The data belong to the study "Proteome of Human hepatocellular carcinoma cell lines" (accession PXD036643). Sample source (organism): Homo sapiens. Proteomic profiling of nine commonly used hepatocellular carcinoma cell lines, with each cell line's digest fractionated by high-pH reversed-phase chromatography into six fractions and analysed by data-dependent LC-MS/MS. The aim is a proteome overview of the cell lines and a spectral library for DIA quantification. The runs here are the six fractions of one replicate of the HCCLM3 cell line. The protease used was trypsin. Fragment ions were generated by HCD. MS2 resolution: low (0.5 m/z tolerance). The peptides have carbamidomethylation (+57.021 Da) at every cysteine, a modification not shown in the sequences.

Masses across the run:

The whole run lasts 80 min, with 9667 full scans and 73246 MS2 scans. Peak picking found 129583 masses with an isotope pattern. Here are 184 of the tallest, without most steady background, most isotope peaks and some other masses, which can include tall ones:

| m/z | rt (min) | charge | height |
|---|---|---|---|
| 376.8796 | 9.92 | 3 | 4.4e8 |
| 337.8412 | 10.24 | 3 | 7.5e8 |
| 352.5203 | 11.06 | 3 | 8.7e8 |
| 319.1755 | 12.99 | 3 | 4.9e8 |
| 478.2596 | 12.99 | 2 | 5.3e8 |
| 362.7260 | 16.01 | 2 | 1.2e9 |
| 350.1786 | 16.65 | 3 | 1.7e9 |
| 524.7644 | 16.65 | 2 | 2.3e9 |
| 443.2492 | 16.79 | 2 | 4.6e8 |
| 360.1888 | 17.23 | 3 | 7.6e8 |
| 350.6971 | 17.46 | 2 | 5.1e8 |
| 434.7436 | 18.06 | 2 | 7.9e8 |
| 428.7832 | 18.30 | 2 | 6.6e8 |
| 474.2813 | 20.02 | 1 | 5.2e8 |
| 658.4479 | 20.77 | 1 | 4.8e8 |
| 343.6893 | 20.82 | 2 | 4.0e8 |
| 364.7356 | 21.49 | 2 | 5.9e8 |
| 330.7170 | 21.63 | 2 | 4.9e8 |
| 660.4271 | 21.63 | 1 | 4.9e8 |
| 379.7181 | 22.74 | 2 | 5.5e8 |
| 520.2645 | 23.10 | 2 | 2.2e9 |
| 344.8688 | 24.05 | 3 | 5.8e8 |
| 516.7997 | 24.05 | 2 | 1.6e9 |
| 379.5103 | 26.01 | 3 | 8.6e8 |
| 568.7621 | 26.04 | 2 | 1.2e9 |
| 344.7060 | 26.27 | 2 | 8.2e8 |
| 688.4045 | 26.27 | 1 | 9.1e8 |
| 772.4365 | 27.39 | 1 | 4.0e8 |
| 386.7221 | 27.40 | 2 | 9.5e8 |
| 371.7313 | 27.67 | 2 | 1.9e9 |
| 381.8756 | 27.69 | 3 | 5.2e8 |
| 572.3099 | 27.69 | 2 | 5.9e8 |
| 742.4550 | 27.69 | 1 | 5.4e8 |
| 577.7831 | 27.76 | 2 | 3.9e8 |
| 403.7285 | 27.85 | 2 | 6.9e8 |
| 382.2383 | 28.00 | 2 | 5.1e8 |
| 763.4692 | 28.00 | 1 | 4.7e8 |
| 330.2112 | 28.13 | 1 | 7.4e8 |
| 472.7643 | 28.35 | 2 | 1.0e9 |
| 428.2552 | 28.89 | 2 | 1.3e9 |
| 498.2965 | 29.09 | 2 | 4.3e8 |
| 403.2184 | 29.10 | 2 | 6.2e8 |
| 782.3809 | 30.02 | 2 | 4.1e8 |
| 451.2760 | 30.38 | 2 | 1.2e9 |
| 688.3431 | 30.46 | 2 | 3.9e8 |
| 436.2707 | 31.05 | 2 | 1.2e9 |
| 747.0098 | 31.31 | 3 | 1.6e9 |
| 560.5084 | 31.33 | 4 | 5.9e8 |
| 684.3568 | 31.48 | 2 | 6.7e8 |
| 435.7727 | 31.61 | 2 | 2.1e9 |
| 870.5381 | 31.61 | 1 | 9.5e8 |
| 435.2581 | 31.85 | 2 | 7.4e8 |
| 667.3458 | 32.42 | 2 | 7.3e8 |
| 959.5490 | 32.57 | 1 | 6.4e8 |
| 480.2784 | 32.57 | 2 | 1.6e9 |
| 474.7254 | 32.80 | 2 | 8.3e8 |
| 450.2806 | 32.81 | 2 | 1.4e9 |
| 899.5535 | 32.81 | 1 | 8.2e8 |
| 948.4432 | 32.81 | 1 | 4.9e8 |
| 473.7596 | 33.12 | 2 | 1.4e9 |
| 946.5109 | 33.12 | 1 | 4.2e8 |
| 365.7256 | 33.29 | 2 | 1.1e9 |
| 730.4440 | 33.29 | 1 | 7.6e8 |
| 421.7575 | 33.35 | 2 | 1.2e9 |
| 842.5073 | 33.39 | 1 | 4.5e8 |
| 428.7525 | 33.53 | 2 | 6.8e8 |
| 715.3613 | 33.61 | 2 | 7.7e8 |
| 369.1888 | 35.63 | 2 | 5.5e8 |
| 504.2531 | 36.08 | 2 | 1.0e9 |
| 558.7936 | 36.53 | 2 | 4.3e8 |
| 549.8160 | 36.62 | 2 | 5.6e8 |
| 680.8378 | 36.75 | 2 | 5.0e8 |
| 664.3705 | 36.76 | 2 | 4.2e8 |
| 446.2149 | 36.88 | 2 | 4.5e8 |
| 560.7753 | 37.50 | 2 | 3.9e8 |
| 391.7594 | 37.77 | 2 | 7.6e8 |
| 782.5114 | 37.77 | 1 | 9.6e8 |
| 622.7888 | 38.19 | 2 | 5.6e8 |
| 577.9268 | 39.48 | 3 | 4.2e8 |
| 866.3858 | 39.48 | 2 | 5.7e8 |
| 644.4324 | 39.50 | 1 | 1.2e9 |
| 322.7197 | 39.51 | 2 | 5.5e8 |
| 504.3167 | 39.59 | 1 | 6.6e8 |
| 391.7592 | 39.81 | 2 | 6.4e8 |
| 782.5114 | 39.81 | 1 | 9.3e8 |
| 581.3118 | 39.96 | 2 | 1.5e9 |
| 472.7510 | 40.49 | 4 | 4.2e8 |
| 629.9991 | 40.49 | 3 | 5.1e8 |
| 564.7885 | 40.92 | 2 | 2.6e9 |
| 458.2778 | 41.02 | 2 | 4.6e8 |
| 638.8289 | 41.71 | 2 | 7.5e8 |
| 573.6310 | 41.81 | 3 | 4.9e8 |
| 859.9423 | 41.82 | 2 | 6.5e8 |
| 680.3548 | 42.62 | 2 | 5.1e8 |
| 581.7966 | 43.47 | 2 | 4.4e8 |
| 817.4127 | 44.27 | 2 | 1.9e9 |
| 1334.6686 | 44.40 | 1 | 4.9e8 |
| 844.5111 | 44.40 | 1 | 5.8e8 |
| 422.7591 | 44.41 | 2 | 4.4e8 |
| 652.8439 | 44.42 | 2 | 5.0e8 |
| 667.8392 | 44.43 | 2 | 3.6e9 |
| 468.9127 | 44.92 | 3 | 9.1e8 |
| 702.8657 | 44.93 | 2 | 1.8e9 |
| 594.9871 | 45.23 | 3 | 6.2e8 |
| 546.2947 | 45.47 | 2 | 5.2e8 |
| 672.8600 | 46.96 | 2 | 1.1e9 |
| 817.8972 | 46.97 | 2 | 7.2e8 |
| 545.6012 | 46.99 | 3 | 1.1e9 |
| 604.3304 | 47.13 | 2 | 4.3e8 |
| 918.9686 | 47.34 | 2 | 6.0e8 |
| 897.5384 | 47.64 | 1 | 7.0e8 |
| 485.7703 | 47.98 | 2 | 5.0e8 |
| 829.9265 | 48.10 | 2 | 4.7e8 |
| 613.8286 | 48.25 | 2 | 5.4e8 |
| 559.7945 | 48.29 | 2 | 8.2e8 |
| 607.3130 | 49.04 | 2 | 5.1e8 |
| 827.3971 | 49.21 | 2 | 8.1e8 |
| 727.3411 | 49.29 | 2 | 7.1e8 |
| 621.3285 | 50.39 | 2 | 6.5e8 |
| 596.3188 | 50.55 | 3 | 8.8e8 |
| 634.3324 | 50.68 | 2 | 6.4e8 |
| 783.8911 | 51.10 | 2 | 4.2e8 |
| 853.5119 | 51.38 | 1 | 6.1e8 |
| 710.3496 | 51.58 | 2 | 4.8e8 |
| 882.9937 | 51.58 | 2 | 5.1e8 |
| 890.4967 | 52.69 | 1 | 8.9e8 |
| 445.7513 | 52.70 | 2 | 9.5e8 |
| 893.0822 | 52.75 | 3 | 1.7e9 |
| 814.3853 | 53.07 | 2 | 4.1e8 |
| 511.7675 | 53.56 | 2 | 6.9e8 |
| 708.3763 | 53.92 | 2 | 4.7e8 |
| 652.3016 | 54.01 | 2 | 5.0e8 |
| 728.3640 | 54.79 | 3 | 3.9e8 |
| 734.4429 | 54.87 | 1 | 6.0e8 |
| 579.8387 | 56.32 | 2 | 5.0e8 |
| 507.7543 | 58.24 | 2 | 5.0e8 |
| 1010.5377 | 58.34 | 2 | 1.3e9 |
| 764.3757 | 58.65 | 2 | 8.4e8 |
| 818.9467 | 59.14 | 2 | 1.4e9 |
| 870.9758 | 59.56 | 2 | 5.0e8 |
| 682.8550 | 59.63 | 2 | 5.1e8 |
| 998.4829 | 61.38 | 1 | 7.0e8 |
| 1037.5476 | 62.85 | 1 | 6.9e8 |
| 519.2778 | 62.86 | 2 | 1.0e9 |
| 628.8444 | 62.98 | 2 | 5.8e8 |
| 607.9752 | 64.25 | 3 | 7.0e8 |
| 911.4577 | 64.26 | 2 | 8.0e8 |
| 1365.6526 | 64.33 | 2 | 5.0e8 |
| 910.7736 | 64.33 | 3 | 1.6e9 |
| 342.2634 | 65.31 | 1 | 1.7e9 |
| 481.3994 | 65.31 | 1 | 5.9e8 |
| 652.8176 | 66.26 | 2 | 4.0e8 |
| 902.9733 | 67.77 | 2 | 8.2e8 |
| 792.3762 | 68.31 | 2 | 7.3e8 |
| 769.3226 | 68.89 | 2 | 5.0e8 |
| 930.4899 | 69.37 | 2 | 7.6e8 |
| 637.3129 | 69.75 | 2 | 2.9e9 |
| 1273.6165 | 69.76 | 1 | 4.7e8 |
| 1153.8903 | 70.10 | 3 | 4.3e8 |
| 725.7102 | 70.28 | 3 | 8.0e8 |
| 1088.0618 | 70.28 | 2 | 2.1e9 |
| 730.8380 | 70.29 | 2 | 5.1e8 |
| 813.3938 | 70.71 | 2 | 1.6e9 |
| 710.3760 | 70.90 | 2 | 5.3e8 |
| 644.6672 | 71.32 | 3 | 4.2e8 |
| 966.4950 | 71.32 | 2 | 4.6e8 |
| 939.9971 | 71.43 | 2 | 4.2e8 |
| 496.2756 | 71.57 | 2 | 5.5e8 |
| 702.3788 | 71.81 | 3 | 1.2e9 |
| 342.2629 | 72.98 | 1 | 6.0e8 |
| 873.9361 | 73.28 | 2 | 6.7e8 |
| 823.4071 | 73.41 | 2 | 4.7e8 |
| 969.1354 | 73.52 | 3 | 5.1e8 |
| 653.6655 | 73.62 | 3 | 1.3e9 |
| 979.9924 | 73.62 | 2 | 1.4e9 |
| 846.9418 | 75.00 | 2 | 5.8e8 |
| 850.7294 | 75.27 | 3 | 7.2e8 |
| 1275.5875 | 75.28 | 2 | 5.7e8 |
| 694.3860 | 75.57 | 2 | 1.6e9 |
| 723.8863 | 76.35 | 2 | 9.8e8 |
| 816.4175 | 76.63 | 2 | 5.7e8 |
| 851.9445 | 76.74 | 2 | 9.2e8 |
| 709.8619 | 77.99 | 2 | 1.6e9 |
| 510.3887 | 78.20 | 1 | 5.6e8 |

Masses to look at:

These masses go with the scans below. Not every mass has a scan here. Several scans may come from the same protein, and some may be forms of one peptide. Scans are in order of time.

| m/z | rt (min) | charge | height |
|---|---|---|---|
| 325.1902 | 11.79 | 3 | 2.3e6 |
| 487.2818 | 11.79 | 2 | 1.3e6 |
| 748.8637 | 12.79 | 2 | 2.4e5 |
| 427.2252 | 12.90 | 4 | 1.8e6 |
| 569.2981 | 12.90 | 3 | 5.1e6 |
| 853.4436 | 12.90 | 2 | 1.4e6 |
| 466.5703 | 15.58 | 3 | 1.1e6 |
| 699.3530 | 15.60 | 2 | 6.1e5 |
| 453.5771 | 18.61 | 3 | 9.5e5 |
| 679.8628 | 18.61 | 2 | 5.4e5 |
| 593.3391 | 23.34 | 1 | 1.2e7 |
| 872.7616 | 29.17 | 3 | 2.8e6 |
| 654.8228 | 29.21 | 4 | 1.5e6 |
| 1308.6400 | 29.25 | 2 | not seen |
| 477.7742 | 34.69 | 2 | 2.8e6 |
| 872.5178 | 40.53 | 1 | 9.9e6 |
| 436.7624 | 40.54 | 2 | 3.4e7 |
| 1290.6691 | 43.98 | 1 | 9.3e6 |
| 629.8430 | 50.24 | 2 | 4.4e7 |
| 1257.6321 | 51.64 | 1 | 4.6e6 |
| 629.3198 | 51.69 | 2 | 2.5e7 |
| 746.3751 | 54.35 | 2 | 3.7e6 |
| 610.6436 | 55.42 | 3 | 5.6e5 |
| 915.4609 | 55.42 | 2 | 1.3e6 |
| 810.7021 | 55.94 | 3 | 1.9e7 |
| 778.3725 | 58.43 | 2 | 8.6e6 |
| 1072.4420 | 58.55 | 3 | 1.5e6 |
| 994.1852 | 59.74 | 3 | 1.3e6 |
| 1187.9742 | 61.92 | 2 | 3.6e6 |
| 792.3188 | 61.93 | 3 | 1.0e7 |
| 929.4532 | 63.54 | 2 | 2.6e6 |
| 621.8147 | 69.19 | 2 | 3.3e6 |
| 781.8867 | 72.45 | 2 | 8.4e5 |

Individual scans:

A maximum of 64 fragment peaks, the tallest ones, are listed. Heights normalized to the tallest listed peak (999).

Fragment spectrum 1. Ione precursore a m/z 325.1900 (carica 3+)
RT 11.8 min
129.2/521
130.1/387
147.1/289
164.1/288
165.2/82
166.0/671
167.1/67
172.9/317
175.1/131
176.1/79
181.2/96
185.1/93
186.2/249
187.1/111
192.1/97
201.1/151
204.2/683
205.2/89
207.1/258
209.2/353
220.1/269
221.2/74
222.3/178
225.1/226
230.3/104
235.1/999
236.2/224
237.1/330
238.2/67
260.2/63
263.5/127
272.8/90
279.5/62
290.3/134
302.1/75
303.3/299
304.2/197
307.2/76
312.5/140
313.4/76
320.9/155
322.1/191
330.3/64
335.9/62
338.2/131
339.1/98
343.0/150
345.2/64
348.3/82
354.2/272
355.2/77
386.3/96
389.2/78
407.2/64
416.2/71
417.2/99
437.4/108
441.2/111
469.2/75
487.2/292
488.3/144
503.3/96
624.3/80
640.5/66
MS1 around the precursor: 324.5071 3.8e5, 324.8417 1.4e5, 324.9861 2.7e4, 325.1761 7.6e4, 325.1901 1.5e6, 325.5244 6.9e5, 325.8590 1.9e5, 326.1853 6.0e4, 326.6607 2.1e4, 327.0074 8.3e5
Peptide: VHPHSLVGK, very strong, 99%
Explained peaks:
129.2 y1-H2O
147.1 y1
186.2 y2-H2O
204.2 y2
237.1 b2
303.3 y3
320.9 y6^2
416.2 y4
503.3 y5
640.5 y6

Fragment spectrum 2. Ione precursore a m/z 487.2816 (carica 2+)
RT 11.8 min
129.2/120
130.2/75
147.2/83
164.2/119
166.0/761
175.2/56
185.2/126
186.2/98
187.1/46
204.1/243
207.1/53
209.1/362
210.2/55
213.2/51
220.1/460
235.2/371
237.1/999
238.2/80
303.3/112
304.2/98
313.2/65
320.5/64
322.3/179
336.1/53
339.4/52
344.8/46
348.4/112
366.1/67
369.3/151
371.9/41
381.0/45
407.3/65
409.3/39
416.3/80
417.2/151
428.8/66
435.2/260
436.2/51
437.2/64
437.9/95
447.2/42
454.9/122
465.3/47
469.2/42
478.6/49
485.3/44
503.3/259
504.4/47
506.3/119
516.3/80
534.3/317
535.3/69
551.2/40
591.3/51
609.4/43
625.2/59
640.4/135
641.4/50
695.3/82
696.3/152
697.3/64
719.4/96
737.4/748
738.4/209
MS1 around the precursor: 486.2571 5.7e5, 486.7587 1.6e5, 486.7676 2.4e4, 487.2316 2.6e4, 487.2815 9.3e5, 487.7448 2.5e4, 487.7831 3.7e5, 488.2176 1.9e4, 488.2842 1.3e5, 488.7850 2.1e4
The same neutral mass as scan 1, in a different charge state and at about the same time. Shared peaks include scan 1's b2, y1, y2, y3, y4, y5 and y6.
Peptide: VHPHSLVGK, very strong, 99%
Explained peaks:
129.2 y1-H2O
147.2 y1
204.1 y2
209.1 a2
237.1 b2
303.3 y3
369.3 y7^2
416.3 y4
437.9 y8^2
485.3 y5-H2O
503.3 y5
504.4 y5 iso1
640.4 y6
641.4 y6 iso1
719.4 y7-H2O
737.4 y7
738.4 y7 iso1

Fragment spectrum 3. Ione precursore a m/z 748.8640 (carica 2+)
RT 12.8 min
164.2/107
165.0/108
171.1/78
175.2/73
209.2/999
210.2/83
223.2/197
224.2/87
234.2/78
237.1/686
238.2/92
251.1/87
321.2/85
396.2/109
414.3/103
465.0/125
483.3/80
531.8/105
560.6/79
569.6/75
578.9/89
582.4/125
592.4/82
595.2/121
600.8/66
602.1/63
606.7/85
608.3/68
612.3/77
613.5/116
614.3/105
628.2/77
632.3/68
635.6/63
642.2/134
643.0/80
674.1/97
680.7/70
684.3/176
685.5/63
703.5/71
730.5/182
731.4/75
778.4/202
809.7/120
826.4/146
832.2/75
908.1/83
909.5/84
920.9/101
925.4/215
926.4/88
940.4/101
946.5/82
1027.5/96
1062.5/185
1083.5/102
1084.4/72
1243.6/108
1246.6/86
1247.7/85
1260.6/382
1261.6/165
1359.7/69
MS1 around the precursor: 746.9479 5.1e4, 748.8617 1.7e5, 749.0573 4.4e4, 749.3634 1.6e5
Peptide: HVPTHFSQQNSSK, very strong, 99%
Explained peaks:
209.2 a2
234.2 y2
237.1 b2
321.2 y3
531.8 y9^2 or b9^2
582.4 y10^2
632.3 b11^2
778.4 y7
925.4 y8
926.4 y8 iso1
1062.5 y9 or b9
1243.6 y11-NH3
1246.6 b11-NH3
1247.7 b11-NH3 iso1
1260.6 y11
1261.6 y11 iso1
1359.7 y12

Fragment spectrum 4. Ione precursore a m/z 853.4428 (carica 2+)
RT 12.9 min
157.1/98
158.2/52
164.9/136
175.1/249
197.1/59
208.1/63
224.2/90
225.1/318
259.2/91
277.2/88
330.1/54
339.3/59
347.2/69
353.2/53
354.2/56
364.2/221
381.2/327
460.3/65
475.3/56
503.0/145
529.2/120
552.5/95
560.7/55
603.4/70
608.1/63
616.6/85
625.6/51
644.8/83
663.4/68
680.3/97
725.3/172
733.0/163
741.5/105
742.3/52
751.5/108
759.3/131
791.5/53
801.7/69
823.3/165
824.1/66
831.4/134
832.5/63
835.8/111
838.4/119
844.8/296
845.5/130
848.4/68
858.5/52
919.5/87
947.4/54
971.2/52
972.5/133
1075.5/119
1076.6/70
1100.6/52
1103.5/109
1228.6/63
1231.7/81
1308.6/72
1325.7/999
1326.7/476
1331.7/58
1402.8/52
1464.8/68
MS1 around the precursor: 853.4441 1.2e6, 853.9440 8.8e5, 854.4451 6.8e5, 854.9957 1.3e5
Peptide: SHRPQQNVGVQGAATR, very strong, 99%
Explained peaks:
157.1 y1-H2O
175.1 y1
197.1 a2
225.1 b2
259.2 y2-NH3
330.1 y3-NH3
347.2 y3
353.2 a3
364.2 b3-NH3
381.2 b3
460.3 b4-H2O
475.3 y5
503.0 b9^2
552.5 b10^2
603.4 y6
616.6 b11^2
644.8 b12^2
663.4 y13^2
680.3 b13^2
741.5 y14^2
759.3 y8
831.4 b7-NH3
832.5 b7-NH3 iso1
848.4 b7
858.5 y9
947.4 b8
972.5 y10
1075.5 a10
1100.6 y11
1103.5 b10
1228.6 y12
1231.7 b11
1308.6 y13-NH3
1325.7 y13
1326.7 y13 iso1
1331.7 a13
1464.8 y14-NH3

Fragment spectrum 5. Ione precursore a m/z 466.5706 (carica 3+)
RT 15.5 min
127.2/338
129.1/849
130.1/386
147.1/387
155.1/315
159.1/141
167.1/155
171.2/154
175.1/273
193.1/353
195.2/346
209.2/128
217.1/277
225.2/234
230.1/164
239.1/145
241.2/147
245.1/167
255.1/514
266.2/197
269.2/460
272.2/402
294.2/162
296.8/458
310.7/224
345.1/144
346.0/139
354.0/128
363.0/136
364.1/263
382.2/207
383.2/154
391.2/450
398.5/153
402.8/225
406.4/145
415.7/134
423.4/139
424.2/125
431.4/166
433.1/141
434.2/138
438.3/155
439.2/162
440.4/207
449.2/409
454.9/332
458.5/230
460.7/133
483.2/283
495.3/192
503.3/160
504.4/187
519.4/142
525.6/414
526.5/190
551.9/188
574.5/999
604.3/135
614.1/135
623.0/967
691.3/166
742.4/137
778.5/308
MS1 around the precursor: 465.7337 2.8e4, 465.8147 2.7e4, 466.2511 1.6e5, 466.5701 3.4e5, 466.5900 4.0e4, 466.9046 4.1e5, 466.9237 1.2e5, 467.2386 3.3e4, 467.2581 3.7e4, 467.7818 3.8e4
Peptide: HMLTHSGDKPFK, very strong, 99%
Explained peaks:
129.1 y1-H2O
147.1 y1
269.2 b2
294.2 y2
310.7 b5^2
364.1 b3-H2O
382.2 b3
391.2 y3
431.4 b8-H2O^2
440.4 b8^2
458.5 y8^2
460.7 parent-H2O^3
483.2 b4
504.4 b9^2
519.4 y4
691.3 y6
778.5 y7

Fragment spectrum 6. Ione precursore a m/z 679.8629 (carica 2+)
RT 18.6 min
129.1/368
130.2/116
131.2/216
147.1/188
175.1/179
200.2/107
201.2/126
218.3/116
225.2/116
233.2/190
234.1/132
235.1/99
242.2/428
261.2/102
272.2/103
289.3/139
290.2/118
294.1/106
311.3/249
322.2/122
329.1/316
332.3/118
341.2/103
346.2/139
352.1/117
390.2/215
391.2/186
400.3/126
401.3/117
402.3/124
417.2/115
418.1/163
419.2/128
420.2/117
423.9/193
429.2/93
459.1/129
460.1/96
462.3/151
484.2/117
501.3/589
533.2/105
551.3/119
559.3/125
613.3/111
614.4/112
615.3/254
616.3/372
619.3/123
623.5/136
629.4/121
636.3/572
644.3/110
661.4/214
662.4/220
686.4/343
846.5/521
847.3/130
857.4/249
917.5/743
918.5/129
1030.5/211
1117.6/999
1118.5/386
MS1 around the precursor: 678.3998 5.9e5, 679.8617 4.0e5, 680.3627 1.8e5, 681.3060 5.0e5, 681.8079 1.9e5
Peptide: LQSLACGKPTQR, very strong, 99%
Explained peaks:
175.1 y1
225.2 b2-NH3
242.2 b2
311.3 b3-H2O
329.1 b3
423.9 y7^2
501.3 y4
559.3 y10^2
623.5 y11^2
629.4 y5
686.4 y6
846.5 y7
847.3 y7 iso1
917.5 y8
918.5 y8 iso1
1030.5 y9
1117.6 y10
1118.5 y10 iso1

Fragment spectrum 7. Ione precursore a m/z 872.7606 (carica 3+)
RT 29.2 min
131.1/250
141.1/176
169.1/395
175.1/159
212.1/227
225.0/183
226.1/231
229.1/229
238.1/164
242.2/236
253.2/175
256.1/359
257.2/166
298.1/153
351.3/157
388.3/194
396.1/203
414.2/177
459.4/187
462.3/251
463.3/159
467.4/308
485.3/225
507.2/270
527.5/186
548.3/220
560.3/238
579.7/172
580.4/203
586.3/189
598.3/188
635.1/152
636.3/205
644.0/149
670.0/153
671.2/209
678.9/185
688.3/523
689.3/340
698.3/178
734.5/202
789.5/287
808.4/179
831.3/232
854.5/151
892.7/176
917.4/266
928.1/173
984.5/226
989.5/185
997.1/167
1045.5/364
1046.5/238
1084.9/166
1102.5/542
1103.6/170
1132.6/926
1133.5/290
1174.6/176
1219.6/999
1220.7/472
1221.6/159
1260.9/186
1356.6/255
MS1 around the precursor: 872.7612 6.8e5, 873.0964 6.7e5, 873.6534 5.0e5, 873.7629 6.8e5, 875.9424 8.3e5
Peptide: SAPASPNHAGVLSAHSSGAQTPESLSR, very strong, 99%
Explained peaks:
131.1 a2
141.1 b2-H2O
175.1 y1
238.1 b3-H2O
256.1 b3
396.1 b5-H2O
414.2 b5
459.4 y8^2
462.3 y4
586.3 b13-H2O^2
678.9 y13^2
688.3 y6
789.5 y7
892.7 y18^2
917.4 y8
928.1 y19^2
989.5 b11
1045.5 y10
1046.5 y10 iso1
1102.5 b12 or y22^2
1132.6 y11
1133.5 y11 iso1
1219.6 y12
1220.7 y12 iso1
1356.6 y13

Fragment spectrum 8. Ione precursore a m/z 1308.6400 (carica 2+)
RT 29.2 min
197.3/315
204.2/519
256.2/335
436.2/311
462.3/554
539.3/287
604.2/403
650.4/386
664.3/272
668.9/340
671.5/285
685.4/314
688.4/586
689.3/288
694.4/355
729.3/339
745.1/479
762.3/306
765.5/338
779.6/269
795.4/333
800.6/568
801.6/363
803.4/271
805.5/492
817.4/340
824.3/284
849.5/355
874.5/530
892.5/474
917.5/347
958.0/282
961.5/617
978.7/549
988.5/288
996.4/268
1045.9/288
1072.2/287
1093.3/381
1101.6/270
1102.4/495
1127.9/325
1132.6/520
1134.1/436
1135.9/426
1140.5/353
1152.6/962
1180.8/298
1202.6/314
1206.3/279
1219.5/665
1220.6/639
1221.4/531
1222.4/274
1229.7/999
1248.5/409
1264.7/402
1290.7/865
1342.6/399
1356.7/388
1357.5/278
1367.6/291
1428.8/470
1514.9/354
Same neutral mass as scan 7, in a different charge state and at about the same time. The peaks in common include scan 7's b3, y4, y6, y8, y11, y12, y13 and y18^2.
Peptide: SAPASPNHAGVLSAHSSGAQTPESLSR, very strong, 99%
Explained peaks:
256.2 b3
462.3 y4
688.4 y6
689.3 y6 iso1
762.3 b8
892.5 y18^2
917.5 y8
961.5 a11
988.5 y9
996.4 y20^2
1102.4 b12 or y22^2
1132.6 y11
1219.5 y12
1220.6 y12 iso1
1229.7 y25^2
1356.7 y13
1357.5 y13 iso1
1514.9 y15

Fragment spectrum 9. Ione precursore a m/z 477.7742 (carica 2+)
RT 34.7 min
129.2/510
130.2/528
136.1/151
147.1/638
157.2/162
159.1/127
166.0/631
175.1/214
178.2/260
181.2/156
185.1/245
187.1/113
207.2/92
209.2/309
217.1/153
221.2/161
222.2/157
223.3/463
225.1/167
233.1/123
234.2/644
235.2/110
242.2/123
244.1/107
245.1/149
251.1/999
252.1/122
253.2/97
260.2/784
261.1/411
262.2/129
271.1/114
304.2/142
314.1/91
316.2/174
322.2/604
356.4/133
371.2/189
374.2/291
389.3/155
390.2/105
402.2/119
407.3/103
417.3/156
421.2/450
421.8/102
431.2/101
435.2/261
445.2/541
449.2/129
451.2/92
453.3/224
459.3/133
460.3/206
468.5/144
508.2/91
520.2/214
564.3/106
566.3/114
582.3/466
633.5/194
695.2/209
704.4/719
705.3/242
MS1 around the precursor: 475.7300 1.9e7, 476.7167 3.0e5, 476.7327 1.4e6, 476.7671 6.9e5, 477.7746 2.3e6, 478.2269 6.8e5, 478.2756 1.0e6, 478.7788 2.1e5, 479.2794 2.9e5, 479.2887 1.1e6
Peptide: LHAIMEIK, very strong, 99%
Explained peaks:
129.2 y1-H2O
147.1 y1
223.3 a2
233.1 b2-H2O
242.2 y2-H2O
251.1 b2
260.2 y2
304.2 b3-H2O
322.2 b3
371.2 y3-H2O
389.3 y3
421.2 y7^2
435.2 b4
520.2 y4
566.3 b5
633.5 y5
695.2 b6
704.4 y6
705.3 y6 iso1

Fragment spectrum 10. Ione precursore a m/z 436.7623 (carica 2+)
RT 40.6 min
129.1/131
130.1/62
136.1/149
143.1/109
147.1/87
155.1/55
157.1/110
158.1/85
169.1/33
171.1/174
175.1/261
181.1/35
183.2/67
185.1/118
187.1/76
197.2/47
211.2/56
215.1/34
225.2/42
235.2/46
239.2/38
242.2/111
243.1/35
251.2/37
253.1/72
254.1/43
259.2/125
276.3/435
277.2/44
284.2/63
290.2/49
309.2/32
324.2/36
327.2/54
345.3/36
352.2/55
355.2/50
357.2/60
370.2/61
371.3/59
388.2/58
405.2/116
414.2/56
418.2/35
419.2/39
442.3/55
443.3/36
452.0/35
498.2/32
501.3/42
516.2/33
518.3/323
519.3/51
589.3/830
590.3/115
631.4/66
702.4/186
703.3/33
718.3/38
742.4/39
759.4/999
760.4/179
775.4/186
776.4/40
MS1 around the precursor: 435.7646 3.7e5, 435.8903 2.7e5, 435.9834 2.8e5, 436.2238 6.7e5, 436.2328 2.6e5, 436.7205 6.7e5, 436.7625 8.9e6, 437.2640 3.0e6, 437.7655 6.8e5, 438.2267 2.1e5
Peptide: IGIALETR, very strong, 99%
Explained peaks:
143.1 a2
157.1 y1-H2O
171.1 b2
175.1 y1
259.2 y2-NH3
276.3 y2
284.2 b3
355.2 b4
388.2 y3-NH3
405.2 y3
501.3 y4-NH3
518.3 y4
519.3 y4 iso1
589.3 y5
590.3 y5 iso1
702.4 y6
703.3 y6 iso1
742.4 y7-NH3
759.4 y7
760.4 y7 iso1

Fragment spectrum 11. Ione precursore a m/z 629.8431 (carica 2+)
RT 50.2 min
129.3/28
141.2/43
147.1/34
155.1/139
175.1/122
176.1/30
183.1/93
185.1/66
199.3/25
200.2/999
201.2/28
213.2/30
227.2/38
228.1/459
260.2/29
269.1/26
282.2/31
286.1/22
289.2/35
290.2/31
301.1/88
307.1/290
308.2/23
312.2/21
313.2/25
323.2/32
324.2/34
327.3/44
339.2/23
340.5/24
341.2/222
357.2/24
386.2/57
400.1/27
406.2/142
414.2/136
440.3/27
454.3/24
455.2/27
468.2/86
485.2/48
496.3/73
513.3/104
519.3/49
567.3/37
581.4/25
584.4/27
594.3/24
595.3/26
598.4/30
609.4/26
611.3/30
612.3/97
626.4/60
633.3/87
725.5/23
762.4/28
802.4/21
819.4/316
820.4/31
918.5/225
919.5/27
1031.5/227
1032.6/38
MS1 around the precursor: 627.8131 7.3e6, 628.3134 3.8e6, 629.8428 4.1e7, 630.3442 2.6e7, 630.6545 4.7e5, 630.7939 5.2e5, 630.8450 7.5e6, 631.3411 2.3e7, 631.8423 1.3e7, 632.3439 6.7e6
Peptide: NILVGENLVCK, very strong, 99%
Explained peaks:
147.1 y1
200.2 a2
228.1 b2
289.2 y2-H2O
307.1 y2
313.2 a3
323.2 b3-H2O
324.2 b3-NH3
341.2 b3
406.2 y3
440.3 b4
519.3 y4
609.4 b6-NH3
626.4 b6
633.3 y5
762.4 y6
802.4 y7-NH3
819.4 y7
820.4 y7 iso1
918.5 y8
919.5 y8 iso1
1031.5 y9
1032.6 y9 iso1

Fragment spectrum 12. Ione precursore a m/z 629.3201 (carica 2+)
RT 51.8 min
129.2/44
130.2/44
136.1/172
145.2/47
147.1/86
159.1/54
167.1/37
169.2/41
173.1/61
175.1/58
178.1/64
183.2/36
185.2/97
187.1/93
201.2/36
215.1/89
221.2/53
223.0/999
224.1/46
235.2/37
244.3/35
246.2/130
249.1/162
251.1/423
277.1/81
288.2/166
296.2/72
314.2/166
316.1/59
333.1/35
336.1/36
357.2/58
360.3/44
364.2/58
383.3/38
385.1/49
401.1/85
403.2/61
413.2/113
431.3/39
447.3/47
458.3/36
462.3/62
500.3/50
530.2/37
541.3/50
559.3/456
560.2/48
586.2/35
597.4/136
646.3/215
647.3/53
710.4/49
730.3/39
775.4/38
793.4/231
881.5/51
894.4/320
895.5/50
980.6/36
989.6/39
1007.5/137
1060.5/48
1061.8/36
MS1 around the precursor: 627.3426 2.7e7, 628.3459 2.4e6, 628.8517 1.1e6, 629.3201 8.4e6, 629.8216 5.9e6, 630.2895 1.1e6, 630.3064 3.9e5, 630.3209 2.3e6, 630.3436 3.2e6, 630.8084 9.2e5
Peptide: SYLTFSPSEVK, very strong, 99%
Explained peaks:
129.2 y1-H2O
130.2 y1-NH3
136.1 immonium Y
147.1 y1
223.0 a2
246.2 y2
251.1 b2
357.2 y3-H2O
364.2 b3
447.3 b4-H2O
462.3 y4
541.3 y5-H2O
559.3 y5
560.2 y5 iso1
646.3 y6
647.3 y6 iso1
775.4 y7-H2O
793.4 y7
894.4 y8
895.5 y8 iso1
1007.5 y9

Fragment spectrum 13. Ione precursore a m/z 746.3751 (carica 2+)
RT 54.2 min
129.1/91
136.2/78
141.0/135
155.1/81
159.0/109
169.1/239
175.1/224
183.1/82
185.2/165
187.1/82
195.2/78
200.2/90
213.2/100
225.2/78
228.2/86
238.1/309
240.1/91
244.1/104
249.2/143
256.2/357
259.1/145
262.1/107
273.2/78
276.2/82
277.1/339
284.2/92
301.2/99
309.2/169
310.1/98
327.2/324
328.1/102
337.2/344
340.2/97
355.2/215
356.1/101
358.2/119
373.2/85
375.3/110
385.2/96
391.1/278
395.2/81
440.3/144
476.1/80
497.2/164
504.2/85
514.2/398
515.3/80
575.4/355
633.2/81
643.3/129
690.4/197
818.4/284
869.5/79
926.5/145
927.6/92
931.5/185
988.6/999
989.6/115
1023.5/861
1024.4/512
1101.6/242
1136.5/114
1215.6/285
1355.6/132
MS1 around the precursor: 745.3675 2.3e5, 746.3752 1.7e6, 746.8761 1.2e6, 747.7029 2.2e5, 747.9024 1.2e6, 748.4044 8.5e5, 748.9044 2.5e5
Peptide: M(ox)ENIGLQDSLLSR, very strong, 99%
Explained peaks:
175.1 y1
244.1 y2-H2O
249.2 a2
259.1 b2-H2O
262.1 y2
277.1 b2
358.2 y3-NH3
373.2 b3-H2O
375.3 y3
391.1 b3
476.1 a4
504.2 b4
575.4 y5
690.4 y6
818.4 y7
931.5 y8
988.6 y9
989.6 y9 iso1
1101.6 y10
1215.6 y11

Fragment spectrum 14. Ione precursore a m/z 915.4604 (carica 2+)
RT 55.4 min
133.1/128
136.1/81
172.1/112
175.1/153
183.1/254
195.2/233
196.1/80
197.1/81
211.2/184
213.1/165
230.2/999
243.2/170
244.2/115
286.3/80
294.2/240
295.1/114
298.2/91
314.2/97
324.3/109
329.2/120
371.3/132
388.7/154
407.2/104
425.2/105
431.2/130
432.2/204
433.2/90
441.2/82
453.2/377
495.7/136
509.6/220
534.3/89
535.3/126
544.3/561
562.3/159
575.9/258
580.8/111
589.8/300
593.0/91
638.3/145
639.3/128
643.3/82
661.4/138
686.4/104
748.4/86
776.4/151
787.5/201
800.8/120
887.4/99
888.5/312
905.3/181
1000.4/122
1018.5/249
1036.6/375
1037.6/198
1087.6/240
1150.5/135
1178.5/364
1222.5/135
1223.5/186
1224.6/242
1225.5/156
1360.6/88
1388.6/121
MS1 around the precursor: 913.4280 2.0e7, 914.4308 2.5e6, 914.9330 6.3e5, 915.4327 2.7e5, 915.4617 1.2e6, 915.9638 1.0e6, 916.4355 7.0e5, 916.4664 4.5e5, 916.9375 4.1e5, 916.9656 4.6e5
Peptide: HSTVHVDELCPLIVPN, very strong, 99%
Explained peaks:
133.1 y1
197.1 a2
213.1 y2-NH3
230.2 y2
298.2 a3
329.2 y3
407.2 b4-H2O
425.2 b4
453.2 b8^2
534.3 a5
544.3 b5-H2O
562.3 b5
589.8 b10^2
638.3 b11^2
643.3 b6-H2O
661.4 b6
748.4 a7
776.4 b7
887.4 b8-H2O
905.3 b8
1000.4 b9-H2O
1018.5 b9
1036.6 y9-H2O
1037.6 y9-H2O iso1
1150.5 a10
1178.5 b10
1388.6 b12

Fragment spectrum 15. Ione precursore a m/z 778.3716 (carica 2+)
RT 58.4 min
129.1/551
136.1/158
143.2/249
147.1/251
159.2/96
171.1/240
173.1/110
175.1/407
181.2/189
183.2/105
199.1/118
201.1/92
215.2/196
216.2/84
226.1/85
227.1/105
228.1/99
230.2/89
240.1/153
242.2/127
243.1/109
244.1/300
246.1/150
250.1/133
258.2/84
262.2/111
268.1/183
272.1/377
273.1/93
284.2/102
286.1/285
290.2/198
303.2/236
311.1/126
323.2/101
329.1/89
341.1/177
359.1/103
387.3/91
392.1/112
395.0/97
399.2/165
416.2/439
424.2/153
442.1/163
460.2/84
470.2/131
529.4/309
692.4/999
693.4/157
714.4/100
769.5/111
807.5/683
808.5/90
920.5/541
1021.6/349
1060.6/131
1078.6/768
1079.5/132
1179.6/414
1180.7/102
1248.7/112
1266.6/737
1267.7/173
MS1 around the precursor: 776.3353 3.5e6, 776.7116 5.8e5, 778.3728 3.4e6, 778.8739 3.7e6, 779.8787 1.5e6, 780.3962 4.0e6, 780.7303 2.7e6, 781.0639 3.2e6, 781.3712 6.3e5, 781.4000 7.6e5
Peptide: ECSTGTLDYILQR, very strong, 99%
Explained peaks:
136.1 immonium Y
175.1 y1
262.2 a2
272.1 b2-H2O
286.1 y2-NH3
290.2 b2
303.2 y2
359.1 b3-H2O
399.2 y3-NH3
416.2 y3
460.2 b4-H2O
529.4 y4
692.4 y5
693.4 y5 iso1
769.5 parent-H2O^2
807.5 y6
808.5 y6 iso1
920.5 y7
1021.6 y8
1060.6 y9-H2O
1078.6 y9
1079.5 y9 iso1
1179.6 y10
1180.7 y10 iso1
1248.7 y11-H2O
1266.6 y11
1267.7 y11 iso1

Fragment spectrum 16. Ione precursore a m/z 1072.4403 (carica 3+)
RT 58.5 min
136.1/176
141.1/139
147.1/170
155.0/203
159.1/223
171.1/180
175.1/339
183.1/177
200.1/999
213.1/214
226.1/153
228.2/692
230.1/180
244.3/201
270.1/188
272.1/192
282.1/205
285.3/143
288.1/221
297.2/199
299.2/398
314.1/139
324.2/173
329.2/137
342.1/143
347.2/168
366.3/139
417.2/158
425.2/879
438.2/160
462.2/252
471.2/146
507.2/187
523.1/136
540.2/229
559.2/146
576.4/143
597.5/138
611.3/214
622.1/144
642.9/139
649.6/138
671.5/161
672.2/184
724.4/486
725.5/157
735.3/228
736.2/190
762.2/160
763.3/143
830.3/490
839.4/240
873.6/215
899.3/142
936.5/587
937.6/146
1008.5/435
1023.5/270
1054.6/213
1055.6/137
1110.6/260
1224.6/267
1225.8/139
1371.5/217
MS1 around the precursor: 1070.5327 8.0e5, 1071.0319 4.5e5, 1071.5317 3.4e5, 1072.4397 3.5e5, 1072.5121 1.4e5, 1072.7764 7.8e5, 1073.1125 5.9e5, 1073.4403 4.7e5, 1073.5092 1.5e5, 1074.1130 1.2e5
Peptide: NIAYNCCWDQCQACFNSSPDLADHIR, very strong, 99%
Explained peaks:
136.1 immonium Y
159.1 immonium W
175.1 y1
200.1 a2
213.1 y3^2
228.2 b2
282.1 b3-NH3
288.1 y2
299.2 b3
425.2 y3
462.2 b4
540.2 y4
559.2 b5-NH3
611.3 y5
724.4 y6
725.5 y6 iso1
839.4 y7
936.5 y8
937.6 y8 iso1
1023.5 y9
1110.6 y10
1224.6 y11
1371.5 y12

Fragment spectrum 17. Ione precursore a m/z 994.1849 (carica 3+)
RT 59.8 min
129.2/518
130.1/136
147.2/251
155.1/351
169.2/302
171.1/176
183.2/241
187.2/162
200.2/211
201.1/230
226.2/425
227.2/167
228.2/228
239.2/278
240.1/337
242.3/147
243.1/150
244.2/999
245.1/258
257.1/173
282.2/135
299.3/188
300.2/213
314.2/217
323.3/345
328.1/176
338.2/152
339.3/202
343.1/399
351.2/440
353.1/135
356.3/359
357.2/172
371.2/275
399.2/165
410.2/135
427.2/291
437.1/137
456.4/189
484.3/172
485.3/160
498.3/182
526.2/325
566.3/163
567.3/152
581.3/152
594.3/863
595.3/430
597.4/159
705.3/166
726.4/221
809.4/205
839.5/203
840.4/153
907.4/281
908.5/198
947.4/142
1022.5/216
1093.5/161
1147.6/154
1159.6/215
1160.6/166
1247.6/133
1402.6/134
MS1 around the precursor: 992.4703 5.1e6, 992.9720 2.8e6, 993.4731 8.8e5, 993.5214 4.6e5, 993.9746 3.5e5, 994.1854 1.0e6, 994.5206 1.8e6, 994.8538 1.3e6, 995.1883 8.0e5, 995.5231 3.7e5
Peptide: KQVAVAELLENVGQVNEHDGGAQPGPVPK, very strong, 99%
Explained peaks:
129.2 b2^2 or y1-H2O
147.2 y1
226.2 y2-H2O
239.2 b2-H2O
240.1 b2-NH3
244.2 y2
257.1 b2
299.3 b6^2
328.1 a3
338.2 b3-H2O
343.1 y3
356.3 b3
410.2 b4-NH3
427.2 b4
498.3 a5
526.2 b5
594.3 y6
595.3 y6 iso1
597.4 b6
726.4 b7
839.5 b8
907.4 y10
908.5 y10 iso1
1022.5 y11
1159.6 y12
1160.6 y12 iso1
1402.6 y14

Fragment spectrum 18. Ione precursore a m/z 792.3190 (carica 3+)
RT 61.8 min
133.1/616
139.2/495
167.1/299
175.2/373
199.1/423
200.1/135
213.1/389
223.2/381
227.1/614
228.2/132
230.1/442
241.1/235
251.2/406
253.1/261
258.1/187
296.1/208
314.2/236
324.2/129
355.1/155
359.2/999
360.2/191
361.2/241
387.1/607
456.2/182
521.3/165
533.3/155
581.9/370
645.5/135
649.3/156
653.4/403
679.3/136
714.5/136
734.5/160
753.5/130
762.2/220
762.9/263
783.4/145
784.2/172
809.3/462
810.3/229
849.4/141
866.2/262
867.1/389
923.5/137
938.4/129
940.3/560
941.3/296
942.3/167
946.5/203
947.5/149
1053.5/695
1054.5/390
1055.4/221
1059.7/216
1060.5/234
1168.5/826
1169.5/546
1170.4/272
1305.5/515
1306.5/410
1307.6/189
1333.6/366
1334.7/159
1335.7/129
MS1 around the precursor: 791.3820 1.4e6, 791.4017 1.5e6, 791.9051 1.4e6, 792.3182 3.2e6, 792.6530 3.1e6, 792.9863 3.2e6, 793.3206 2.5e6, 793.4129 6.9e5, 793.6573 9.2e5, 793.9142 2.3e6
Peptide: CPPECPESLHDLMCQCWR, very strong, 99%
Explained peaks:
133.1 a1
175.2 y1
230.1 a2
258.1 b2
355.1 b3
361.2 y2
456.2 a4
521.3 y3
649.3 y4
653.4 y9^2
753.5 y11^2
784.2 b13^2
809.3 y5
810.3 y5 iso1
866.2 y13^2
940.3 y6
941.3 y6 iso1
946.5 y14^2
1053.5 y7
1054.5 y7 iso1
1059.7 y16^2
1168.5 y8
1169.5 y8 iso1
1305.5 y9
1306.5 y9 iso1

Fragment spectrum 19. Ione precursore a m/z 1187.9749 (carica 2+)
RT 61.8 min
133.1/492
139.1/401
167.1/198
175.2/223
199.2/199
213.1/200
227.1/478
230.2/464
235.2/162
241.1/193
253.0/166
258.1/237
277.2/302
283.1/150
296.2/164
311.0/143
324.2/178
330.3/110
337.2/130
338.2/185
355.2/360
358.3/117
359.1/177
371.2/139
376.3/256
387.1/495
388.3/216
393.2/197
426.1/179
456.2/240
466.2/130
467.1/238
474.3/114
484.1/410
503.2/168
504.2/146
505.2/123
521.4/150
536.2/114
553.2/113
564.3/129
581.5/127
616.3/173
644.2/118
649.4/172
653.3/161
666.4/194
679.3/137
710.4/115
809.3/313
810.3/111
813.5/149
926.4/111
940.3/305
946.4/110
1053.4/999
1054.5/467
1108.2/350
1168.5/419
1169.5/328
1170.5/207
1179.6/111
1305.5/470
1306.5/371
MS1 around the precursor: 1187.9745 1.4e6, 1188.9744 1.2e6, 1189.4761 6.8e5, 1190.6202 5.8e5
Same neutral mass as scan 18, at another charge and at about the same time. Recurring here: scan 18's y4, y5, y6, y7, y8, y9, y9^2 and y14^2.
Peptide: CPPECPESLHDLMCQCWR, very strong, 99%
Explained peaks:
133.1 a1
175.2 y1
230.2 a2
258.1 b2
337.2 b3-H2O
355.2 b3
456.2 a4
466.2 b4-H2O
484.1 b4
503.2 y3-H2O
521.4 y3
616.3 a5
644.2 b5
649.4 y4
653.3 y9^2
809.3 y5
810.3 y5 iso1
940.3 y6
946.4 y14^2
1053.4 y7
1054.5 y7 iso1
1108.2 y17^2
1168.5 y8
1169.5 y8 iso1
1305.5 y9
1306.5 y9 iso1

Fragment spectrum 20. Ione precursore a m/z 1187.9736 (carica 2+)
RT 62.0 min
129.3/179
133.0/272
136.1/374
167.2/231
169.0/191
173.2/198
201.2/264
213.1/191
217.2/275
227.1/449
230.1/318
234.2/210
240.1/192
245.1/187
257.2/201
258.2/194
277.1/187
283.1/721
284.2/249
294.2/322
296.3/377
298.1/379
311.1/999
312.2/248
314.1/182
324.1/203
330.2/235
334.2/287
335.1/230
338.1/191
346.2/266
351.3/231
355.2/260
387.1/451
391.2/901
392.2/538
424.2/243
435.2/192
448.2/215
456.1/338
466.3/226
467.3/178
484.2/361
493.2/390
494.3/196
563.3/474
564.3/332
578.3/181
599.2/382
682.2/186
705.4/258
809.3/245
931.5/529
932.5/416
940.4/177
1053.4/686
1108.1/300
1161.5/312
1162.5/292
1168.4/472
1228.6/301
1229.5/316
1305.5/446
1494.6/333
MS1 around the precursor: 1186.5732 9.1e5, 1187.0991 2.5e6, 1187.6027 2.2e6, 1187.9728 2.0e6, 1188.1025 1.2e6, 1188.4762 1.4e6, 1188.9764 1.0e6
Same neutral mass as scan 18, in a different charge state and at about the same time. The peaks in common include that scan's b3, y5, y6, y7, y8 and y9.
Peptide: CPPECPESLHDLMCQCWR, very strong, 99%
Explained peaks:
133.0 a1
230.1 a2
240.1 b2-H2O
355.2 b3
456.1 a4
466.3 b4-H2O
484.2 b4
809.3 y5
940.4 y6
1053.4 y7
1108.1 y17^2
1168.4 y8
1305.5 y9

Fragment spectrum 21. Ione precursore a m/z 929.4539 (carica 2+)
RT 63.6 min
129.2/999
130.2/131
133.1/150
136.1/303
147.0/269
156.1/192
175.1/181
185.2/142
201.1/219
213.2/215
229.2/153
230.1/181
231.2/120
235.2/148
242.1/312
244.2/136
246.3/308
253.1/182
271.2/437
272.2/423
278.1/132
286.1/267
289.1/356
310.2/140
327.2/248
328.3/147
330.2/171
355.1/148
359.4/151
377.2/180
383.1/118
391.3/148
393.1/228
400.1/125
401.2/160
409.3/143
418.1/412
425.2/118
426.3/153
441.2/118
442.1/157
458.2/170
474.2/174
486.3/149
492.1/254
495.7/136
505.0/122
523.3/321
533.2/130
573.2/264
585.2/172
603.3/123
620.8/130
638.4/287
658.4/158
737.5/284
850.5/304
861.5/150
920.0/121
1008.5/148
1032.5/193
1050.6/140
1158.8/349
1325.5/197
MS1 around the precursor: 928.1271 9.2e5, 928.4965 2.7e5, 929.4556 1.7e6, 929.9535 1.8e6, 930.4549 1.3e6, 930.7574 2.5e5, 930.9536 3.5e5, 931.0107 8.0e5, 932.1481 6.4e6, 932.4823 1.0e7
Peptide: CKEN(deam)GAFTVLVDNYVK, very strong, 98%
Explained peaks:
129.2 y1-H2O
133.1 a1
136.1 immonium Y
147.0 y1
229.2 y2-NH3
246.3 y2
271.2 b2-H2O
289.1 b2
391.3 y3-H2O
400.1 b3-H2O
401.2 b3-NH3
409.3 y3
418.1 b3
523.3 y4
533.2 b4
573.2 b5-NH3
638.4 y5
737.5 y6
850.5 y7
1008.5 b9
1032.5 y9-H2O
1050.6 y9
1325.5 y12

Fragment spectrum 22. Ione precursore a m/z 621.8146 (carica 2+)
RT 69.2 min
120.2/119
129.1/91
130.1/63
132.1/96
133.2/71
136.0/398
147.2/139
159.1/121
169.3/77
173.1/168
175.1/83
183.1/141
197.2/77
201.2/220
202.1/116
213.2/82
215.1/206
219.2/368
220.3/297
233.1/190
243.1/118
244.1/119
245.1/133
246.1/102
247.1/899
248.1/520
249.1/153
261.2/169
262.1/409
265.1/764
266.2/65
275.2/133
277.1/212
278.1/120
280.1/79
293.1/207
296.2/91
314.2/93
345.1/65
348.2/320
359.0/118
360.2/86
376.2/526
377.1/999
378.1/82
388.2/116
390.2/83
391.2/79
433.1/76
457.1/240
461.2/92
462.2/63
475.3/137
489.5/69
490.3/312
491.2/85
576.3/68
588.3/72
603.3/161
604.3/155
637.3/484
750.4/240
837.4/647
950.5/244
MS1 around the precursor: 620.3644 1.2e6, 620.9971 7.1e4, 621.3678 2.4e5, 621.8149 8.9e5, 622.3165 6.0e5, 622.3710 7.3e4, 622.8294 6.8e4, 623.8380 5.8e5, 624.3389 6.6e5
Peptide: EYLSLFIDDK, very strong, 99%
Explained peaks:
129.1 y1-H2O
136.0 immonium Y
147.2 y1
244.1 y2-H2O
245.1 y2-NH3
262.1 y2
265.1 a2
275.2 b2-H2O
293.1 b2
376.2 y6^2
377.1 y3
388.2 b3-H2O
475.3 b4-H2O
490.3 y4
491.2 y4 iso1
588.3 b5-H2O
637.3 y5
750.4 y6
837.4 y7
950.5 y8

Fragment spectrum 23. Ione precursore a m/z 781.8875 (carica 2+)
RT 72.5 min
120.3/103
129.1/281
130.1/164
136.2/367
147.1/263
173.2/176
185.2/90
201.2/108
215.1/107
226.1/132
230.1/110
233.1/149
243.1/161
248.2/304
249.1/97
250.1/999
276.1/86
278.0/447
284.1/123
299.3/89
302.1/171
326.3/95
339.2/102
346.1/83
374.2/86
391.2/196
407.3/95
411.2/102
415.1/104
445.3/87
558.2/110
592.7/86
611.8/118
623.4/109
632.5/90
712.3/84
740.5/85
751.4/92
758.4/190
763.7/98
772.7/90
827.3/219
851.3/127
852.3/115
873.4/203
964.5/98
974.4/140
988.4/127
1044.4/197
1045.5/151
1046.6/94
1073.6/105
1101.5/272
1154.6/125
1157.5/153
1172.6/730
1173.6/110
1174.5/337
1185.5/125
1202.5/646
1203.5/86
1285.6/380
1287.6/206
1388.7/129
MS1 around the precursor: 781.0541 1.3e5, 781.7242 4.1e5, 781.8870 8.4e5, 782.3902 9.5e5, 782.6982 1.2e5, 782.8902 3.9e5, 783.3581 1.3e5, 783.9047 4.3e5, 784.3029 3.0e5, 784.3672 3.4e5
Peptide: NYIALDDFVEITK with a sodium ion in place of a proton (+21.982 Da); the site is not settled, strong, 90%
Explained peaks:
129.1 y1-H2O
136.2 immonium Y
147.1 y1
230.1 y2-H2O
248.2 y2
250.1 a2
278.0 b2
374.2 b3-NH3
391.2 b3
445.3 b4-NH3
558.2 b5-NH3
712.3 b6
772.7 parent-H2O^2
827.3 b7
851.3 y7
974.4 b8
988.4 y8
1073.6 b9
1101.5 y9
1172.6 y10
1173.6 y10 iso1
1174.5 a10
1185.5 b10-NH3
1202.5 b10
1203.5 b10 iso1
1285.6 y11
1287.6 a11
1388.7 a12

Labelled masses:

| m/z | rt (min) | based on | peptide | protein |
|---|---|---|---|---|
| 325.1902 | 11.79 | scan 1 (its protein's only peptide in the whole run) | VHPHSLVGK | RELB (rests on one peptide) |
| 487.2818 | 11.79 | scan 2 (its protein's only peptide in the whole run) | VHPHSLVGK | RELB (rests on one peptide) |
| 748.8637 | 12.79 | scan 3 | HVPTHFSQQNSSK | AEBP2 |
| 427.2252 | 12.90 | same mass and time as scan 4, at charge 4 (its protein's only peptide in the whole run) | SHRPQQNVGVQGAATR | ZNF217 (rests on one peptide) |
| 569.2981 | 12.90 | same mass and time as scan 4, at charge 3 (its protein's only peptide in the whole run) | SHRPQQNVGVQGAATR | ZNF217 (rests on one peptide) |
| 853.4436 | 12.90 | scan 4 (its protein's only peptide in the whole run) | SHRPQQNVGVQGAATR | ZNF217 (rests on one peptide) |
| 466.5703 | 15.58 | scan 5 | HMLTHSGDKPFK | AEBP2 |
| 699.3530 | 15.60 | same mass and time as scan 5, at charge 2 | HMLTHSGDKPFK | AEBP2 |
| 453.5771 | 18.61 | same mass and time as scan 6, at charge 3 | LQSLACGKPTQR | CUL3 |
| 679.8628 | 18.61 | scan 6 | LQSLACGKPTQR | CUL3 |
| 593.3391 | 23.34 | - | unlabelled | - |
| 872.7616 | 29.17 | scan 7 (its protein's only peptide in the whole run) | SAPASPNHAGVLSAHSSGAQTPESLSR | FOXK2 (rests on one peptide) |
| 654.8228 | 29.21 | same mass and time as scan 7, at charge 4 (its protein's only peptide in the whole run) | SAPASPNHAGVLSAHSSGAQTPESLSR | FOXK2 (rests on one peptide) |
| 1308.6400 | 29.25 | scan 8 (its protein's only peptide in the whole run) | SAPASPNHAGVLSAHSSGAQTPESLSR | FOXK2 (rests on one peptide) |
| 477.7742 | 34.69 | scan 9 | LHAIMEIK | WFS1 |
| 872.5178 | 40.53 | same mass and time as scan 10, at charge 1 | IGIALETR | PSMD1 |
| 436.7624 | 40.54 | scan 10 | IGIALETR | PSMD1 |
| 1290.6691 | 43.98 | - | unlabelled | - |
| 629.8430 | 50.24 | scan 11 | NILVGENLVCK | SRC (or a close relative) |
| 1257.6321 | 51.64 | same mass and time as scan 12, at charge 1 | SYLTFSPSEVK | ALDH18A1 |
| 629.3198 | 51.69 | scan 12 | SYLTFSPSEVK | ALDH18A1 |
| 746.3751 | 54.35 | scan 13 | M(ox)ENIGLQDSLLSR | MCM3 |
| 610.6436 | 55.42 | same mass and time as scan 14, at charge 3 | HSTVHVDELCPLIVPN | NUP98 |
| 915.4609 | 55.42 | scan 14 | HSTVHVDELCPLIVPN | NUP98 |
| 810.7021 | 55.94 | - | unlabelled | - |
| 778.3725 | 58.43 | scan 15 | ECSTGTLDYILQR | FTO |
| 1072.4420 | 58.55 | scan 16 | NIAYNCCWDQCQACFNSSPDLADHIR | AEBP2 |
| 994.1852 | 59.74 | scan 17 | KQVAVAELLENVGQVNEHDGGAQPGPVPK | WFS1 |
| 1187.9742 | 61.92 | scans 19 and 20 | CPPECPESLHDLMCQCWR | SRC |
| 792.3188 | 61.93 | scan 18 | CPPECPESLHDLMCQCWR | SRC |
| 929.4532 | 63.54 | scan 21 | CKEN(deam)GAFTVLVDNYVK | IARS1 |
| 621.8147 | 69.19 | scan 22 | EYLSLFIDDK | CUL3 |
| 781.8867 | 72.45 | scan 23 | NYIALDDFVEITK with a sodium ion in place of a proton (+21.982 Da) (unlocalised) | WFS1 |

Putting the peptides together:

- Scans 3, 5 and 16: 3 peptides of Zinc finger protein AEBP2 (AEBP2, Q6ZN18). These scans cover residues 258-283, 318-329 and 348-360 of its 517 residues.
- Scans 6 and 22: 2 peptides of Cullin-3 (CUL3, Q13618). These scans cover residues 386-395 and 631-642 of its 768 residues.
- Scans 9, 17 and 23: 3 peptides of Wolframin (WFS1, O76024). These scans cover residues 193-221, 240-252 and 293-300 of its 890 residues.
- Scans 11, 18, 19 and 20: 2 peptides of Proto-oncogene tyrosine-protein kinase Src (SRC, P12931). These scans cover residues 394-404 and 486-503 of its 536 residues. 1 of the peptides could also come from a close relative.